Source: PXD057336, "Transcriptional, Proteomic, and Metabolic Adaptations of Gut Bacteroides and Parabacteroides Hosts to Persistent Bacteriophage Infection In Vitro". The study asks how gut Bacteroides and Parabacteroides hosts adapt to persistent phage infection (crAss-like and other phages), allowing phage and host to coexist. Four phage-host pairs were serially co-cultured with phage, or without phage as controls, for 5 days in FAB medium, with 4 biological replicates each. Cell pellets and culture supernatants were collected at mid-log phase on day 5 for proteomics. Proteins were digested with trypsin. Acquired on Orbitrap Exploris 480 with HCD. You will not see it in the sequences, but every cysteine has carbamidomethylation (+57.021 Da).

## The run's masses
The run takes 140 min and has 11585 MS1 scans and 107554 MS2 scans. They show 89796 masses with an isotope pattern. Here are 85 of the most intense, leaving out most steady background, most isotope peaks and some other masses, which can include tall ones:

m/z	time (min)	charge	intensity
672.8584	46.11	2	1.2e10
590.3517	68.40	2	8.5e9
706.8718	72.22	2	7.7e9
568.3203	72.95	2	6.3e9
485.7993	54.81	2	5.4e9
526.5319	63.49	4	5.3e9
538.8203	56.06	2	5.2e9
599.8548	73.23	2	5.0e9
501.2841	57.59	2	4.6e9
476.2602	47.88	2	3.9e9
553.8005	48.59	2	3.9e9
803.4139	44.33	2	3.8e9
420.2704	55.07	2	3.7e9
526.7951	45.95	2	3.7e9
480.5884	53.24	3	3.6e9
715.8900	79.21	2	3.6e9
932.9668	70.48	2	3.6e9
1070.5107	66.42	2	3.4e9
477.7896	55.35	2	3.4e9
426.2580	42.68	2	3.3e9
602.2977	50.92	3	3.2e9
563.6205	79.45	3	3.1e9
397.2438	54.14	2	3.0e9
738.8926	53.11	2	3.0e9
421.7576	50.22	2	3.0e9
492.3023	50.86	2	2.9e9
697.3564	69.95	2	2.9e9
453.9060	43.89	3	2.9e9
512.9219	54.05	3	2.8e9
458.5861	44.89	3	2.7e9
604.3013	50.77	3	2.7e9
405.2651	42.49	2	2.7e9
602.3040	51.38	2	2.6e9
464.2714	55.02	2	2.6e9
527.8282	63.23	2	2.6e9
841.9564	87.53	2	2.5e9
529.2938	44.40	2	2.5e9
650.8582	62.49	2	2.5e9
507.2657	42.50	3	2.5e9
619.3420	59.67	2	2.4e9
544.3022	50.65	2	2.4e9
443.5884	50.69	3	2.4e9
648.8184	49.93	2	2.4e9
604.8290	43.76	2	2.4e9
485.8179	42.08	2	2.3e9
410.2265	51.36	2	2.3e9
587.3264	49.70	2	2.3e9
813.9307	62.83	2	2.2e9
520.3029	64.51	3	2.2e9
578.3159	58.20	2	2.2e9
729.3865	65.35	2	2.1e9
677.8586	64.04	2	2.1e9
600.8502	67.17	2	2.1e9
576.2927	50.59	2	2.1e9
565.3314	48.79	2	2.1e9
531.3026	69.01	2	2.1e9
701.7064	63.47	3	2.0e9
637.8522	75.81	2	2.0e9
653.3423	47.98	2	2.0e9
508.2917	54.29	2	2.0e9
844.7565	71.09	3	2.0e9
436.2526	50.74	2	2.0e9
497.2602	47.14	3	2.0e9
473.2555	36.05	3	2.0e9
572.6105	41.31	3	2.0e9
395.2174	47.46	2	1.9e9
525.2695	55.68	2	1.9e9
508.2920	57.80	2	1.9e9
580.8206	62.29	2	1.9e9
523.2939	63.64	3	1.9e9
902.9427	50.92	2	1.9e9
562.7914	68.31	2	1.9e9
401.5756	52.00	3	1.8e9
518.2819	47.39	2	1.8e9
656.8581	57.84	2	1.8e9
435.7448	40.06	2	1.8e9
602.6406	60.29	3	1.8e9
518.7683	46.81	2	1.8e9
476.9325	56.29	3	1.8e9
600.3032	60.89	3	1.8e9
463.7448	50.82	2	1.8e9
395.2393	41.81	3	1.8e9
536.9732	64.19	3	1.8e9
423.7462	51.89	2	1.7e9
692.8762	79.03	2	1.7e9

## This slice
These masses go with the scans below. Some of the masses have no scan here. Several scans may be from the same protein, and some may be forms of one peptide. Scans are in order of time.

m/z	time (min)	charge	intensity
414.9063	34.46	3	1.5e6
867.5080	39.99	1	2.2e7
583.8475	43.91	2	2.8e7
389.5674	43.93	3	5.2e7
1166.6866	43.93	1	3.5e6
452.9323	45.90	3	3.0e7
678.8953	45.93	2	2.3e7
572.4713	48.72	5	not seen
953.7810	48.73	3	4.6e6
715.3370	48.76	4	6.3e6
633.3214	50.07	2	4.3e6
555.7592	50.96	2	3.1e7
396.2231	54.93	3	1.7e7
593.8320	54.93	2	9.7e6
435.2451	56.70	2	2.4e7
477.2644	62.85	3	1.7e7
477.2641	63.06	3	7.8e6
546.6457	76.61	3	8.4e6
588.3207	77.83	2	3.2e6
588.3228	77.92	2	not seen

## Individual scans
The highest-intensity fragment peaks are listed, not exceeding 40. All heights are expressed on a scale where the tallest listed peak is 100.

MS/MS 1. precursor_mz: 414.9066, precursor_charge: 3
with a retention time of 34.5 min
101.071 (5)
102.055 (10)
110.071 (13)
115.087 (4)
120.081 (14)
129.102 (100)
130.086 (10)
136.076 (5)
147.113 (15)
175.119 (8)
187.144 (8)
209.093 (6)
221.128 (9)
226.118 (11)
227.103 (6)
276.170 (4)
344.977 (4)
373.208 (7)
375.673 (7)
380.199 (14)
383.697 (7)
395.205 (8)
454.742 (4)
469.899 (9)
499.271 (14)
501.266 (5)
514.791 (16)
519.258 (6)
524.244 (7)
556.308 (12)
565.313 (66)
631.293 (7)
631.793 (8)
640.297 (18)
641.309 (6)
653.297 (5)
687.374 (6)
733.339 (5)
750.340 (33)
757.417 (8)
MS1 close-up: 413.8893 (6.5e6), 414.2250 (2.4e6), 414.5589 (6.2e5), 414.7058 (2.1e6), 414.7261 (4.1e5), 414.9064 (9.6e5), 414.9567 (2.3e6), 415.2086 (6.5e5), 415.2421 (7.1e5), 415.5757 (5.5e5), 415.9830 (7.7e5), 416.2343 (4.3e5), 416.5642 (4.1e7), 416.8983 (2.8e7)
Leading candidate: ITIREEKPEK (high)
From: histidine kinase (pleD, A0A6N2U9I6, Bacteroides intestinalis)
Fragment annotation: y1 (147.11), y3 (373.21), y6²⁺ (380.20), y8²⁺ (514.79), y9²⁺ (565.31), y1-H2O (129.10), y1-NH3 (130.09), y9-H2O²⁺ (556.31), a2 (187.14), immonium E (102.06)

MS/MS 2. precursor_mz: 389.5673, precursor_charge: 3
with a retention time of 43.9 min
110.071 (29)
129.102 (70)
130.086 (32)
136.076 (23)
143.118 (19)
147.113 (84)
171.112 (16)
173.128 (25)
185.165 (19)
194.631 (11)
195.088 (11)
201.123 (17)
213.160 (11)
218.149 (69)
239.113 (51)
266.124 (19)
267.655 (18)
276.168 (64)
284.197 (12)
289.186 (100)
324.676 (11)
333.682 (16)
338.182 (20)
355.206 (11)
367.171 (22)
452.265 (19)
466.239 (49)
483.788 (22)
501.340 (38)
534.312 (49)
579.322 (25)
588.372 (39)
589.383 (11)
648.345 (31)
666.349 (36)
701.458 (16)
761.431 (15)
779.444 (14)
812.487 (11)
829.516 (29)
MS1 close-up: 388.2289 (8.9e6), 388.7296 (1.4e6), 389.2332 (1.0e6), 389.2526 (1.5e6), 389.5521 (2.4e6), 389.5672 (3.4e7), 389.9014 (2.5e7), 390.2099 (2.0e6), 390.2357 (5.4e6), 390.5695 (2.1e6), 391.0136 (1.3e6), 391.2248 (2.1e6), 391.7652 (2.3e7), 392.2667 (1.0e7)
Leading candidate: VTHQISLVAAK (high)
From: histidine kinase (pleD, A0A6N2U9I6, Bacteroides intestinalis)
Fragment annotation: y1 (147.11), y2 (218.15), y3 (289.19), y4²⁺ (194.63), y5 (501.34), y6 (588.37), y7 (701.46), y8 (829.52), y9²⁺ (483.79), y10²⁺ (534.31), b2 (201.12), b3 (338.18), b4 (466.24), b5 (579.32), b6 (666.35), b6²⁺ (333.68), b7 (779.44), y1-H2O (129.10), y1-NH3 (130.09), y8-NH3 (812.49), b6-H2O (648.35), b6-H2O²⁺ (324.68), b7-H2O (761.43), a2 (173.13), int. VA-CO (143.12), int. VA (171.11), int. LV-CO (185.17), int. LV (213.16), int. TH (239.11), int. HQ (266.12), int. LVA (284.20), int. THQ (367.17), immonium H (110.07)

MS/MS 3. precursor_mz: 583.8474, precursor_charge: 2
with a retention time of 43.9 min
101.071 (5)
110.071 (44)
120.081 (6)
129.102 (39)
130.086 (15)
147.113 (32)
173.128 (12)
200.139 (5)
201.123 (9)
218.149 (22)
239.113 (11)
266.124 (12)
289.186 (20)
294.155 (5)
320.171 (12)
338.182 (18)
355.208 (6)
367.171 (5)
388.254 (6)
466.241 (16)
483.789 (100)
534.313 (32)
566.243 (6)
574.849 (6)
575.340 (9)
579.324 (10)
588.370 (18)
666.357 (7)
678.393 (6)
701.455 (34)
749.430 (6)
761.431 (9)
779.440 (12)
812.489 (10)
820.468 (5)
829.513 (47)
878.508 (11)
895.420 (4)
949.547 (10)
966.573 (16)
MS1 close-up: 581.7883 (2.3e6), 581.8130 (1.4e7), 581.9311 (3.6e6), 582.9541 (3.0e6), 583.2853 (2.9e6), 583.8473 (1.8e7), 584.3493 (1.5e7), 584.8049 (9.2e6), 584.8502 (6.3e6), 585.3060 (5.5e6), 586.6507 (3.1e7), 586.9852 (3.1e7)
Same neutral mass as scan 2, at another charge and at about the same time. Recurring here: scan 2's y1, y2, y3, y6, y7, y8, y9²⁺ and y10²⁺.
Leading candidate: VTHQISLVAAK (high)
From: histidine kinase (pleD, A0A6N2U9I6, Bacteroides intestinalis)
Fragment annotation: y1 (147.11), y2 (218.15), y3 (289.19), y4 (388.25), y6 (588.37), y7 (701.46), y8 (829.51), y9 (966.57), y9²⁺ (483.79), y10²⁺ (534.31), b2 (201.12), b3 (338.18), b4 (466.24), b5 (579.32), b6 (666.36), b7 (779.44), b8 (878.51), b9 (949.55), y1-H2O (129.10), y1-NH3 (130.09), y2-H2O (200.14), y8-NH3 (812.49), b3-H2O (320.17), b7-H2O (761.43), a2 (173.13), int. TH (239.11), int. HQ (266.12), int. THQ (367.17), immonium Q (101.07), immonium H (110.07)

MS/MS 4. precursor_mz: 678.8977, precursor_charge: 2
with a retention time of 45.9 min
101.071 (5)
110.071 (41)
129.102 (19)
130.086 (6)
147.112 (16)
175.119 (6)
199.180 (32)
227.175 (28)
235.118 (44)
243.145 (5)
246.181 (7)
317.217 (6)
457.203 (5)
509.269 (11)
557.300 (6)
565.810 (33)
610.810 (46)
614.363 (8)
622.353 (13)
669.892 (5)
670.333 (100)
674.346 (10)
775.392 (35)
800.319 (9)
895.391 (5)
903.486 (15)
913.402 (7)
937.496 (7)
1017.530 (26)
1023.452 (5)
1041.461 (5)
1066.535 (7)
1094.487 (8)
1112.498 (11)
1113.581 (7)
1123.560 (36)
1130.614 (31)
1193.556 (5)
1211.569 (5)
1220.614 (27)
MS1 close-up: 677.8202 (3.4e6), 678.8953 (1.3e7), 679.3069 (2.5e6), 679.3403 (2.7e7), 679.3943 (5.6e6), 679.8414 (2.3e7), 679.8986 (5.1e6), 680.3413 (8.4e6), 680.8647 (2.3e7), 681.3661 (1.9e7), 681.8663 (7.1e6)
Leading candidate: IILNKTEELQR (high)
From: histidine kinase (pleD, A0A6N2U9I6, Bacteroides intestinalis)
Fragment annotation: y1 (175.12), y5 (674.35), y6 (775.39), y7 (903.49), y8 (1017.53), y8²⁺ (509.27), y9 (1130.61), y9²⁺ (565.81), y10²⁺ (622.35), b2 (227.18), y9-NH3 (1113.58), y9-NH3²⁺ (557.30), a2 (199.18), parent-H2O²⁺ (669.89), immonium Q (101.07)
Likely interfering peptide: HPGESEYLQAVK/2 at m/z 679.34, with y1 (147.11), b2 (235.12), y2 (246.18), y3 (317.22), b7 (800.32), b8 (913.40), y8 (937.50), b9 (1041.46), y9 (1066.54), b10 (1112.50), y10 (1123.56), b11 (1211.57), y11 (1220.61)

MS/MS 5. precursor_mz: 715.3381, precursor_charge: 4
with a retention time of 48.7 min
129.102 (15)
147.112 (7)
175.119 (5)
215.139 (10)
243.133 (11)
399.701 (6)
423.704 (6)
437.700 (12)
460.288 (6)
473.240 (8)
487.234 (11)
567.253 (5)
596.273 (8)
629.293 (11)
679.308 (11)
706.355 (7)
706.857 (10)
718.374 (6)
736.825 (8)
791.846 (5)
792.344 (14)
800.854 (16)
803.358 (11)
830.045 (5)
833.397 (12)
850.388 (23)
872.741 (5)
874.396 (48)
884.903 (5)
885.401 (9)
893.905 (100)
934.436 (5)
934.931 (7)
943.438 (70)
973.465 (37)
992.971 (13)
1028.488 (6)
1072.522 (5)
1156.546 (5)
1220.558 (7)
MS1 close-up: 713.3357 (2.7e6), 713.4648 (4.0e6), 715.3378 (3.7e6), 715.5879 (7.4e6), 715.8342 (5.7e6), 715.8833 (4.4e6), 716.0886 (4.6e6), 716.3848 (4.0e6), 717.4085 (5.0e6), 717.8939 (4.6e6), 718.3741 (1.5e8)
Leading candidate: LEEKDGMAVVSVQDHGCGIDEEGQKK (high)
From: histidine kinase (pleD, A0A6N2U9I6, Bacteroides intestinalis)
Fragment annotation: y1 (147.11), y4 (460.29), y6 (718.37), y7 (833.40), y11 (1220.56), y12²⁺ (679.31), y13²⁺ (736.83), y14²⁺ (800.85), y15²⁺ (850.39), y15³⁺ (567.25), y16²⁺ (893.91), y16³⁺ (596.27), y17²⁺ (943.44), y17³⁺ (629.29), y18²⁺ (992.97), y19²⁺ (1028.49), y24³⁺ (872.74), b2 (243.13), b7 (803.36), b8 (874.40), b8²⁺ (437.70), b9 (973.47), b9²⁺ (487.23), b10 (1072.52), y1-H2O (129.10), y14-H2O²⁺ (791.85), y14-NH3²⁺ (792.34), y16-H2O²⁺ (884.90), y16-NH3²⁺ (885.40), y17-H2O²⁺ (934.44), y17-NH3²⁺ (934.93), a2 (215.14)

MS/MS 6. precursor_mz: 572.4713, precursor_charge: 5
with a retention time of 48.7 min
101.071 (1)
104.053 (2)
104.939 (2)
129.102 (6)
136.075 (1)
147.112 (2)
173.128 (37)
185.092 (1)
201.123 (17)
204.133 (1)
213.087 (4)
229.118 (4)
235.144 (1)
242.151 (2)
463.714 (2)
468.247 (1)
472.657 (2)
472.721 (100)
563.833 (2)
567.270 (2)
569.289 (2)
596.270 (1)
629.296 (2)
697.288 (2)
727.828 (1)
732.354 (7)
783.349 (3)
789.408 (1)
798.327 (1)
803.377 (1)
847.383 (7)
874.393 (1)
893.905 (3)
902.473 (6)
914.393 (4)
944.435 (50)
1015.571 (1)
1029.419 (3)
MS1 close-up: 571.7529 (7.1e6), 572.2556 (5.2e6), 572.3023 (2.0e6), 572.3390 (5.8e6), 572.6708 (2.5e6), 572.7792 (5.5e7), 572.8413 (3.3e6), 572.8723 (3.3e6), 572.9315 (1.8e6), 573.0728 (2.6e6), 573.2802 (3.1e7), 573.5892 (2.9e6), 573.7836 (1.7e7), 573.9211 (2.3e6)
Same neutral mass as scan 5, in a different charge state and at about the same time. Recurring here: scan 5's b8, y1, y16²⁺, y16³⁺ and y17³⁺.
Leading candidate: LEEKDGMAVVSVQDHGCGIDEEGQKK (low)
From: histidine kinase (pleD, A0A6N2U9I6, Bacteroides intestinalis), if the peptide is right
Fragment annotation: y1 (147.11), y15³⁺ (567.27), y16²⁺ (893.91), y16³⁺ (596.27), y17³⁺ (629.30), b8 (874.39), y1-H2O (129.10), y13-H2O²⁺ (727.83), immonium Q (101.07), immonium M (104.05)
Likely interfering peptide: TVPDYTGYTK/2 at m/z 572.78, with b2 (201.12), y4 (468.25), y5 (569.29), y6 (732.35), y7 (847.38), y8 (944.44)

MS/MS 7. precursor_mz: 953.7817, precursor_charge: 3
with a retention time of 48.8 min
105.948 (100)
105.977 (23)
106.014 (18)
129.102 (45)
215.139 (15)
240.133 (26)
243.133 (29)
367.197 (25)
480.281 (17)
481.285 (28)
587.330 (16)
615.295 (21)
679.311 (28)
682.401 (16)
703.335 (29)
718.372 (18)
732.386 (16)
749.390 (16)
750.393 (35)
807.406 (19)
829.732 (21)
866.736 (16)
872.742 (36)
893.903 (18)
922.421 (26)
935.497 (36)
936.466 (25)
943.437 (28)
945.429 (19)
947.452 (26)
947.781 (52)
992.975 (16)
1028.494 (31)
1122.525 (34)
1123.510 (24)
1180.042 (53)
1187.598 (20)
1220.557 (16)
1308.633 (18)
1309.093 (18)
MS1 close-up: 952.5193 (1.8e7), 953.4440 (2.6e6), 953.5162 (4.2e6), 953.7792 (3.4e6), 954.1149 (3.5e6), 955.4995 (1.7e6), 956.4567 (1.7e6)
Leading candidate: LEEKDGMAVVSVQDHGCGIDEEGQKK with an M+1 precursor (fairly high)
From: histidine kinase (pleD, A0A6N2U9I6, Bacteroides intestinalis)
Fragment annotation: y6 (718.37), y11 (1220.56), y12²⁺ (679.31), y16²⁺ (893.90), y17²⁺ (943.44), y18²⁺ (992.98), y19²⁺ (1028.49), y21²⁺ (1122.53), y22²⁺ (1180.04), y24³⁺ (872.74), b2 (243.13), b5 (615.30), y1-H2O (129.10), a2 (215.14), parent-H2O³⁺ (947.45), parent-NH3³⁺ (947.78)

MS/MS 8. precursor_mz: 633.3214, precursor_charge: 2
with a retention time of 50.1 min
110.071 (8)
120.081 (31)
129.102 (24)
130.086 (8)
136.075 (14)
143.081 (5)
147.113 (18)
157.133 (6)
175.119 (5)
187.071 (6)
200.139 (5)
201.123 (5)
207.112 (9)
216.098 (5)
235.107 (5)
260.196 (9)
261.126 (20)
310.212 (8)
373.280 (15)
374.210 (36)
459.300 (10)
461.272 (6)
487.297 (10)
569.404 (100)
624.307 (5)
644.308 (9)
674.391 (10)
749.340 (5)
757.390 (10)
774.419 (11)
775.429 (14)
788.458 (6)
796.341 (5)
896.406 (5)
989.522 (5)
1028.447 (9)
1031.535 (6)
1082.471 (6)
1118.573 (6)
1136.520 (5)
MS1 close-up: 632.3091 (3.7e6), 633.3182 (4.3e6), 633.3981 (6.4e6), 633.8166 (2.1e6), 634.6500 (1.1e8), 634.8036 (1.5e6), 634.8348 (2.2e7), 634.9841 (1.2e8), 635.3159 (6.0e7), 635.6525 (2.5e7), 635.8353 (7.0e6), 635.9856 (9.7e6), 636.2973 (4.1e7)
Leading candidate: FSNENSEVLVK (fairly high)
From: histidine kinase (pleD, A0A6N2U9I6, Bacteroides intestinalis)
Fragment annotation: y1 (147.11), y7 (788.46), y9 (1031.54), y10 (1118.57), b2 (235.11), y1-H2O (129.10), y1-NH3 (130.09), a2 (207.11), immonium F (120.08)

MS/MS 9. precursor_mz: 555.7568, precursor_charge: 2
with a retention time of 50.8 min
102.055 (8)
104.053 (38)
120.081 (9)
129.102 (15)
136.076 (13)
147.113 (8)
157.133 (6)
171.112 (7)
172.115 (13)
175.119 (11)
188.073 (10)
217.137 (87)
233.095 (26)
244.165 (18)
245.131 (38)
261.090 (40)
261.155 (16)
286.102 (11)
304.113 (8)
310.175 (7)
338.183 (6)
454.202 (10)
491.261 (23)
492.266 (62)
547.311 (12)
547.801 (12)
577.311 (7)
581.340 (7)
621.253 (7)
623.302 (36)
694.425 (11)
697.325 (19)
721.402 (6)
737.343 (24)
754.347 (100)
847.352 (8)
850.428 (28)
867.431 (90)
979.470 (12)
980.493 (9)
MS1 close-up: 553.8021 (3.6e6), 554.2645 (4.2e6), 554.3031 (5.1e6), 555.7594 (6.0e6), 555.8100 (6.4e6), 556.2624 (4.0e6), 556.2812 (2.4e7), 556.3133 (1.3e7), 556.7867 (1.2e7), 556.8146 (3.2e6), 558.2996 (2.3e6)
Leading candidate: MEINPSEYK (high)
From: histidine kinase (pleD, A0A6N2U9I6, Bacteroides intestinalis)
Fragment annotation: y1 (147.11), y2 (310.18), y5 (623.30), y6 (737.34), y7 (850.43), y8 (979.47), b2 (261.09), y1-H2O (129.10), a2 (233.10), immonium E (102.06), immonium M (104.05), immonium Y (136.08)

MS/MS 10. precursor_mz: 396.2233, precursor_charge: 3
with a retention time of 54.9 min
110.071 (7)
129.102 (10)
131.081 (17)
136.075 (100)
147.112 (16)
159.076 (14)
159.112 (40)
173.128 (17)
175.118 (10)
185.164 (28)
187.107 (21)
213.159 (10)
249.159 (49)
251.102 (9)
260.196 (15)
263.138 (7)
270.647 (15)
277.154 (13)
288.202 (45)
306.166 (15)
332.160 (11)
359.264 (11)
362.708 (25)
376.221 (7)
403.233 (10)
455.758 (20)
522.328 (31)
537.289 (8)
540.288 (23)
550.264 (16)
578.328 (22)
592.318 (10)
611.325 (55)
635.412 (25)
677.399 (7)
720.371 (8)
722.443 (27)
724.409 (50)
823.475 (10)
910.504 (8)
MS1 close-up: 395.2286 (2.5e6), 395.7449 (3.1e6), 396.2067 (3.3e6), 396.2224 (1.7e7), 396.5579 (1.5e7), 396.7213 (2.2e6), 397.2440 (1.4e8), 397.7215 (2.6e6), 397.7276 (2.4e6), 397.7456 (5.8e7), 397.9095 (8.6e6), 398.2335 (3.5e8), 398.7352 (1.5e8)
Leading candidate: LYSVIAHDLR (high)
From: histidine kinase (pleD, A0A6N2U9I6, Bacteroides intestinalis)
Fragment annotation: y1 (175.12), y2 (288.20), y3 (403.23), y4 (540.29), y4²⁺ (270.65), y5 (611.33), y5²⁺ (306.17), y6 (724.41), y6²⁺ (362.71), y7 (823.48), y8 (910.50), y8²⁺ (455.76), y9²⁺ (537.29), b2 (277.15), a2 (249.16), int. SV-CO (159.11), int. VI-CO (185.16), int. SV (187.11), int. VI (213.16), int. YS (251.10), immonium H (110.07), immonium Y (136.08)

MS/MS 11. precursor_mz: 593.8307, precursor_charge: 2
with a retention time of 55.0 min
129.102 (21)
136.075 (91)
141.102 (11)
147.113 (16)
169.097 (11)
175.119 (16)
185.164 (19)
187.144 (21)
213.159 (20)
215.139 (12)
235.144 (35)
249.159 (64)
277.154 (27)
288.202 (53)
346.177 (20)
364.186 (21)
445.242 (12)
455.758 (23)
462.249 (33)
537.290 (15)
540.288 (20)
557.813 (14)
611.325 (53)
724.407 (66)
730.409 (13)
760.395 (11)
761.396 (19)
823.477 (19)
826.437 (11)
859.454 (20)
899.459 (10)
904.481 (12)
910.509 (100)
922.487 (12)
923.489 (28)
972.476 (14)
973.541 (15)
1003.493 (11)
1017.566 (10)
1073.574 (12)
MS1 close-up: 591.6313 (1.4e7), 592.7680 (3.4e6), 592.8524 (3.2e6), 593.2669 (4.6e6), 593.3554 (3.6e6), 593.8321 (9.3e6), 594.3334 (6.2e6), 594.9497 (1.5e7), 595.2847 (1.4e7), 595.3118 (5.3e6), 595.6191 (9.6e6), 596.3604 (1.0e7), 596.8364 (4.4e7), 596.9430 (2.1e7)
The same neutral mass as scan 10, at another charge and at about the same time. Recurring here: that scan's y2, y4, y5, y6, y7, y8, y8²⁺ and y9²⁺.
Leading candidate: LYSVIAHDLR (high)
From: histidine kinase (pleD, A0A6N2U9I6, Bacteroides intestinalis)
Fragment annotation: y1 (175.12), y2 (288.20), y4 (540.29), y5 (611.33), y6 (724.41), y7 (823.48), y8 (910.51), y8²⁺ (455.76), y9 (1073.57), y9²⁺ (537.29), b2 (277.15), b3 (364.19), b8 (899.46), b3-H2O (346.18), b4-H2O (445.24), a2 (249.16), int. VI-CO (185.16), int. VI (213.16), immonium Y (136.08)

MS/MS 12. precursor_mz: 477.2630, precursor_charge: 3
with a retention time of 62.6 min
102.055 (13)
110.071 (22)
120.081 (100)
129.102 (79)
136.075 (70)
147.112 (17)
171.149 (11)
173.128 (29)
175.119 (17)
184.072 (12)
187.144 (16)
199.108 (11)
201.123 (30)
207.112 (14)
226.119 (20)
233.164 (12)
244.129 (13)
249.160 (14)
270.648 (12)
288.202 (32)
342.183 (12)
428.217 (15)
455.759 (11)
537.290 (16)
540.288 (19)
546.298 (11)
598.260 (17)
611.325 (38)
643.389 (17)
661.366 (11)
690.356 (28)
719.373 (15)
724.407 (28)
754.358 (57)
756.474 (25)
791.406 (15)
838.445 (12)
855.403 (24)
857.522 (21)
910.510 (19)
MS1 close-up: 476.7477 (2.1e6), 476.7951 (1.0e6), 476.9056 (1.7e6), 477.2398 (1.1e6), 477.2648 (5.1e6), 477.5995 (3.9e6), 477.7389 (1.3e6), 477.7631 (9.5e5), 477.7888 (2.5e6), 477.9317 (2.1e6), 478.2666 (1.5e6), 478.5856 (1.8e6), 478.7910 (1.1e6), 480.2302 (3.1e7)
Compared with scan 10, the neutral mass is about 243.12 Da heavier. Shared peaks include that scan's y2, y4, y4²⁺, y5, y6, y8, y8²⁺ and y9²⁺.
Leading candidate: DKLYSVIAHDLR (high)
From: histidine kinase (pleD, A0A6N2U9I6, Bacteroides intestinalis)
Fragment annotation: y1 (175.12), y2 (288.20), y4 (540.29), y4²⁺ (270.65), y5 (611.33), y6 (724.41), y8 (910.51), y8²⁺ (455.76), y9²⁺ (537.29), b2 (244.13), b2-H2O (226.12), immonium H (110.07), immonium Y (136.08)

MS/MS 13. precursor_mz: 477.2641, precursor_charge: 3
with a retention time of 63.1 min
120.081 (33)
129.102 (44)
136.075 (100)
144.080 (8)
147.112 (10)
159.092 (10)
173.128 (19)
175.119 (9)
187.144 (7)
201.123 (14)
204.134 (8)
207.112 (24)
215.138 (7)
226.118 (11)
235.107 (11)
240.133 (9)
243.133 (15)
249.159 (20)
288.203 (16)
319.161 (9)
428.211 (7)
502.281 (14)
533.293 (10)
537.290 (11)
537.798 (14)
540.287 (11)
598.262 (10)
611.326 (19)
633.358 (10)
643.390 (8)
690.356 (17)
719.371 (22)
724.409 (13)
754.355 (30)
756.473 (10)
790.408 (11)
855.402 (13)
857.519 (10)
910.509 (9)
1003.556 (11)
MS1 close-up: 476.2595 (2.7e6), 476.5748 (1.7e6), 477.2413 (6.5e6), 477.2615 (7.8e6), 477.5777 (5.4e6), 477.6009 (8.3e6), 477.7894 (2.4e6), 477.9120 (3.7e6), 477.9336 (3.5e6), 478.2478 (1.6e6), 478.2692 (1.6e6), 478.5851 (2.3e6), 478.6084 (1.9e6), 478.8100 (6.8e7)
The same precursor as scan 12 and at about the same time. Shared peaks include scan 12's y1, y2, y4, y5, y6, y8 and y9²⁺.
Leading candidate: DKLYSVIAHDLR (high)
From: histidine kinase (pleD, A0A6N2U9I6, Bacteroides intestinalis)
Fragment annotation: y1 (175.12), y2 (288.20), y4 (540.29), y5 (611.33), y6 (724.41), y8 (910.51), y9²⁺ (537.29), b2-H2O (226.12), immonium Y (136.08)

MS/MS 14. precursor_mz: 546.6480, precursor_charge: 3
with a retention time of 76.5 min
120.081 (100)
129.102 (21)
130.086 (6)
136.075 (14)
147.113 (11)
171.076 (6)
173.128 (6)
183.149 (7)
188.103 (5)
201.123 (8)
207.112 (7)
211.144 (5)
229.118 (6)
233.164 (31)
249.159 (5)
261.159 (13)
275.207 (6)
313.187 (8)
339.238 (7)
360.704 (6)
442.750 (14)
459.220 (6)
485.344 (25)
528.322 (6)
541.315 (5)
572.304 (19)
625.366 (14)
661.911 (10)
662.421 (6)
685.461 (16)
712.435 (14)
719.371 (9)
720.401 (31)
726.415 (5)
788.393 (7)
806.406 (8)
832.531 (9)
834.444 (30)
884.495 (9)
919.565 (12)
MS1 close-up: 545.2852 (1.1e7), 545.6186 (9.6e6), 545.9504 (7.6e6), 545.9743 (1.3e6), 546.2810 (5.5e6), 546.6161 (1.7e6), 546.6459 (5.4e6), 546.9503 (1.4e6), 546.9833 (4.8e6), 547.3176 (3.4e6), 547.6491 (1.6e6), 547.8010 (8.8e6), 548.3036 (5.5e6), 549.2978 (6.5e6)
Leading candidate: KGEGSIFSFSLPLKK (high)
From: histidine kinase (pleD, A0A6N2U9I6, Bacteroides intestinalis)
Fragment annotation: y1 (147.11), y2 (275.21), y4 (485.34), y6 (685.46), y7 (832.53), y8 (919.57), b5 (459.22), b6 (572.30), b7 (719.37), b8 (806.41), y1-H2O (129.10), y1-NH3 (130.09), y11-NH3²⁺ (625.37), b8-H2O (788.39), int. SI-CO (173.13), int. LP-CO (183.15), int. SI (201.12), int. LP (211.14), int. IF-CO (233.16), int. IF (261.16), int. PLK (339.24), immonium F (120.08)

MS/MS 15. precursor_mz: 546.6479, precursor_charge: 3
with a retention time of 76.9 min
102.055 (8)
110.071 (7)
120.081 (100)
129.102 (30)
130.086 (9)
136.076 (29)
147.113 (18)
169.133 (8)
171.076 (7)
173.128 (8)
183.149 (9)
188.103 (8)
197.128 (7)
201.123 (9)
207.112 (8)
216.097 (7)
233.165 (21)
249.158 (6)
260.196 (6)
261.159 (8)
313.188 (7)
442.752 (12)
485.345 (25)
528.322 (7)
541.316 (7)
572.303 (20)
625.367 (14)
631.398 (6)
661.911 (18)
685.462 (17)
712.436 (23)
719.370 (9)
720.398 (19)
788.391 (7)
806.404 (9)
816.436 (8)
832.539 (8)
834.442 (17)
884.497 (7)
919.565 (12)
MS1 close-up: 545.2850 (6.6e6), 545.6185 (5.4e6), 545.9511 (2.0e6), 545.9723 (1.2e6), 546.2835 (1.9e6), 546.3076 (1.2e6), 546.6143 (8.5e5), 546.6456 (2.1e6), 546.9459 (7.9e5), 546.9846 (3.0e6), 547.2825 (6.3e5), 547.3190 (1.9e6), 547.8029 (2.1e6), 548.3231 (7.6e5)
The same precursor as scan 14 and at about the same time. Recurring here: scan 14's b6, b7, b8, y1, y4, y6 and y8.
Leading candidate: KGEGSIFSFSLPLKK (fairly high)
From: histidine kinase (pleD, A0A6N2U9I6, Bacteroides intestinalis)
Fragment annotation: y1 (147.11), y4 (485.35), y6 (685.46), y8 (919.57), b6 (572.30), b7 (719.37), b8 (806.40), y1-H2O (129.10), y1-NH3 (130.09), y11-NH3²⁺ (625.37), b8-H2O (788.39), int. SI-CO (173.13), int. SI (201.12), int. IF-CO (233.17), int. IF (261.16), immonium E (102.06), immonium F (120.08)

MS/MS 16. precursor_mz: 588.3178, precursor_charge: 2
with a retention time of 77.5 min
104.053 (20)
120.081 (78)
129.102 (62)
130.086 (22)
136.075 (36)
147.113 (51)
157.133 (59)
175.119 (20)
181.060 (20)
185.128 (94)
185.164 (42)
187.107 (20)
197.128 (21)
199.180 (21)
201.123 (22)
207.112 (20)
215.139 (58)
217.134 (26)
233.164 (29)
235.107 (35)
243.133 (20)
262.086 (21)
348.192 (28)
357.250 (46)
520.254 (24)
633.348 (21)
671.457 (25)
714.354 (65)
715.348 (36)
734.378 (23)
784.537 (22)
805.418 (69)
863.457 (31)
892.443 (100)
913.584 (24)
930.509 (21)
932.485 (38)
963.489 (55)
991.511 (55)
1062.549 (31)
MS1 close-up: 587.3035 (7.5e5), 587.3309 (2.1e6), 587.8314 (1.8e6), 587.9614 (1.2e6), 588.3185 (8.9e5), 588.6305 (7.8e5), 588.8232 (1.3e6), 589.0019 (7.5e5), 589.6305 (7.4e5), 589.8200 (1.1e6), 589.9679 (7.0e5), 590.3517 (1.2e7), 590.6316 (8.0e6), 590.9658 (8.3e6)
Leading candidate: LAVSADIDMLK (high)
From: histidine kinase (pleD, A0A6N2U9I6, Bacteroides intestinalis)
Fragment annotation: y1 (147.11), y6 (734.38), y7 (805.42), y8 (892.44), y9 (991.51), y10 (1062.55), b2 (185.13), y1-H2O (129.10), y1-NH3 (130.09), a2 (157.13), immonium M (104.05)

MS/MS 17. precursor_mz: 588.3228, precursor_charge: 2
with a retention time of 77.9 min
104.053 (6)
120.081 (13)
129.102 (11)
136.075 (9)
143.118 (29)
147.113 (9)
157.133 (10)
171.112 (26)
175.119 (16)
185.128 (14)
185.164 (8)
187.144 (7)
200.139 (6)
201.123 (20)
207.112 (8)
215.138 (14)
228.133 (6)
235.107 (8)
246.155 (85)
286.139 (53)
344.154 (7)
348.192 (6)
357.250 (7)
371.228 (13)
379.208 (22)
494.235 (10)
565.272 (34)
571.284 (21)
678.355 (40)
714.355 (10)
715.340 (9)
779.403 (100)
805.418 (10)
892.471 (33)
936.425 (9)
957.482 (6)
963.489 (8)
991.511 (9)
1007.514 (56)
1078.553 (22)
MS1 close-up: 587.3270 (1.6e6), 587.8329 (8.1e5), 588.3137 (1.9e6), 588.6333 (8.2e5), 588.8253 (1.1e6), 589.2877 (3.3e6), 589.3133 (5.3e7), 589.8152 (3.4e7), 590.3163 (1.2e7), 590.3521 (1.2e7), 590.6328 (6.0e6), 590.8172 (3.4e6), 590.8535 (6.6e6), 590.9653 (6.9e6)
Same precursor as scan 16 and at about the same time. Recurring here: scan 16's b2, y1, y7 and y9.
Leading candidate: LAVSADIDMLK (fairly high)
From: histidine kinase (pleD, A0A6N2U9I6, Bacteroides intestinalis)
Fragment annotation: y1 (147.11), y7 (805.42), y9 (991.51), b2 (185.13), b4 (371.23), y1-H2O (129.10), a2 (157.13), immonium M (104.05)

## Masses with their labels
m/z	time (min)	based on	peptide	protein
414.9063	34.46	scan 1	ITIREEKPEK	pleD
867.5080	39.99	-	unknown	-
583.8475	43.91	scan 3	VTHQISLVAAK	pleD
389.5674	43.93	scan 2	VTHQISLVAAK	pleD
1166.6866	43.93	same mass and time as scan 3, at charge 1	VTHQISLVAAK	pleD
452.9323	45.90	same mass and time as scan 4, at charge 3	IILNKTEELQR	pleD
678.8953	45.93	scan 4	IILNKTEELQR	pleD
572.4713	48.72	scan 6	LEEKDGMAVVSVQDHGCGIDEEGQKK (uncertain)	pleD, if the peptide is right
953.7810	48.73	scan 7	LEEKDGMAVVSVQDHGCGIDEEGQKK with an M+1 precursor	pleD
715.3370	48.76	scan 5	LEEKDGMAVVSVQDHGCGIDEEGQKK	pleD
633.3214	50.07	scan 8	FSNENSEVLVK	pleD
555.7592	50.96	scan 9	MEINPSEYK	pleD
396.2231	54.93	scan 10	LYSVIAHDLR	pleD
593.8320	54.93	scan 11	LYSVIAHDLR	pleD
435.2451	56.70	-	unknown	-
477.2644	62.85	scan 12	DKLYSVIAHDLR	pleD
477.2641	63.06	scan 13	DKLYSVIAHDLR	pleD
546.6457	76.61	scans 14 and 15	KGEGSIFSFSLPLKK	pleD
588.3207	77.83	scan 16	LAVSADIDMLK	pleD
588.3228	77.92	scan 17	LAVSADIDMLK	pleD

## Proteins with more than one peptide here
- Scans 1, 2, 3, 4, 5, 7, 8, 9, 10, 11, 12, 13, 14, 15, 16 and 17: 10 peptides of histidine kinase (pleD, A0A6N2U9I6, Bacteroides intestinalis). These scans cover residues 3-11, 123-133, 135-145, 151-162, 249-269, 282-318 and 361-375 of its 375 residues. Scan 6 may belong here too.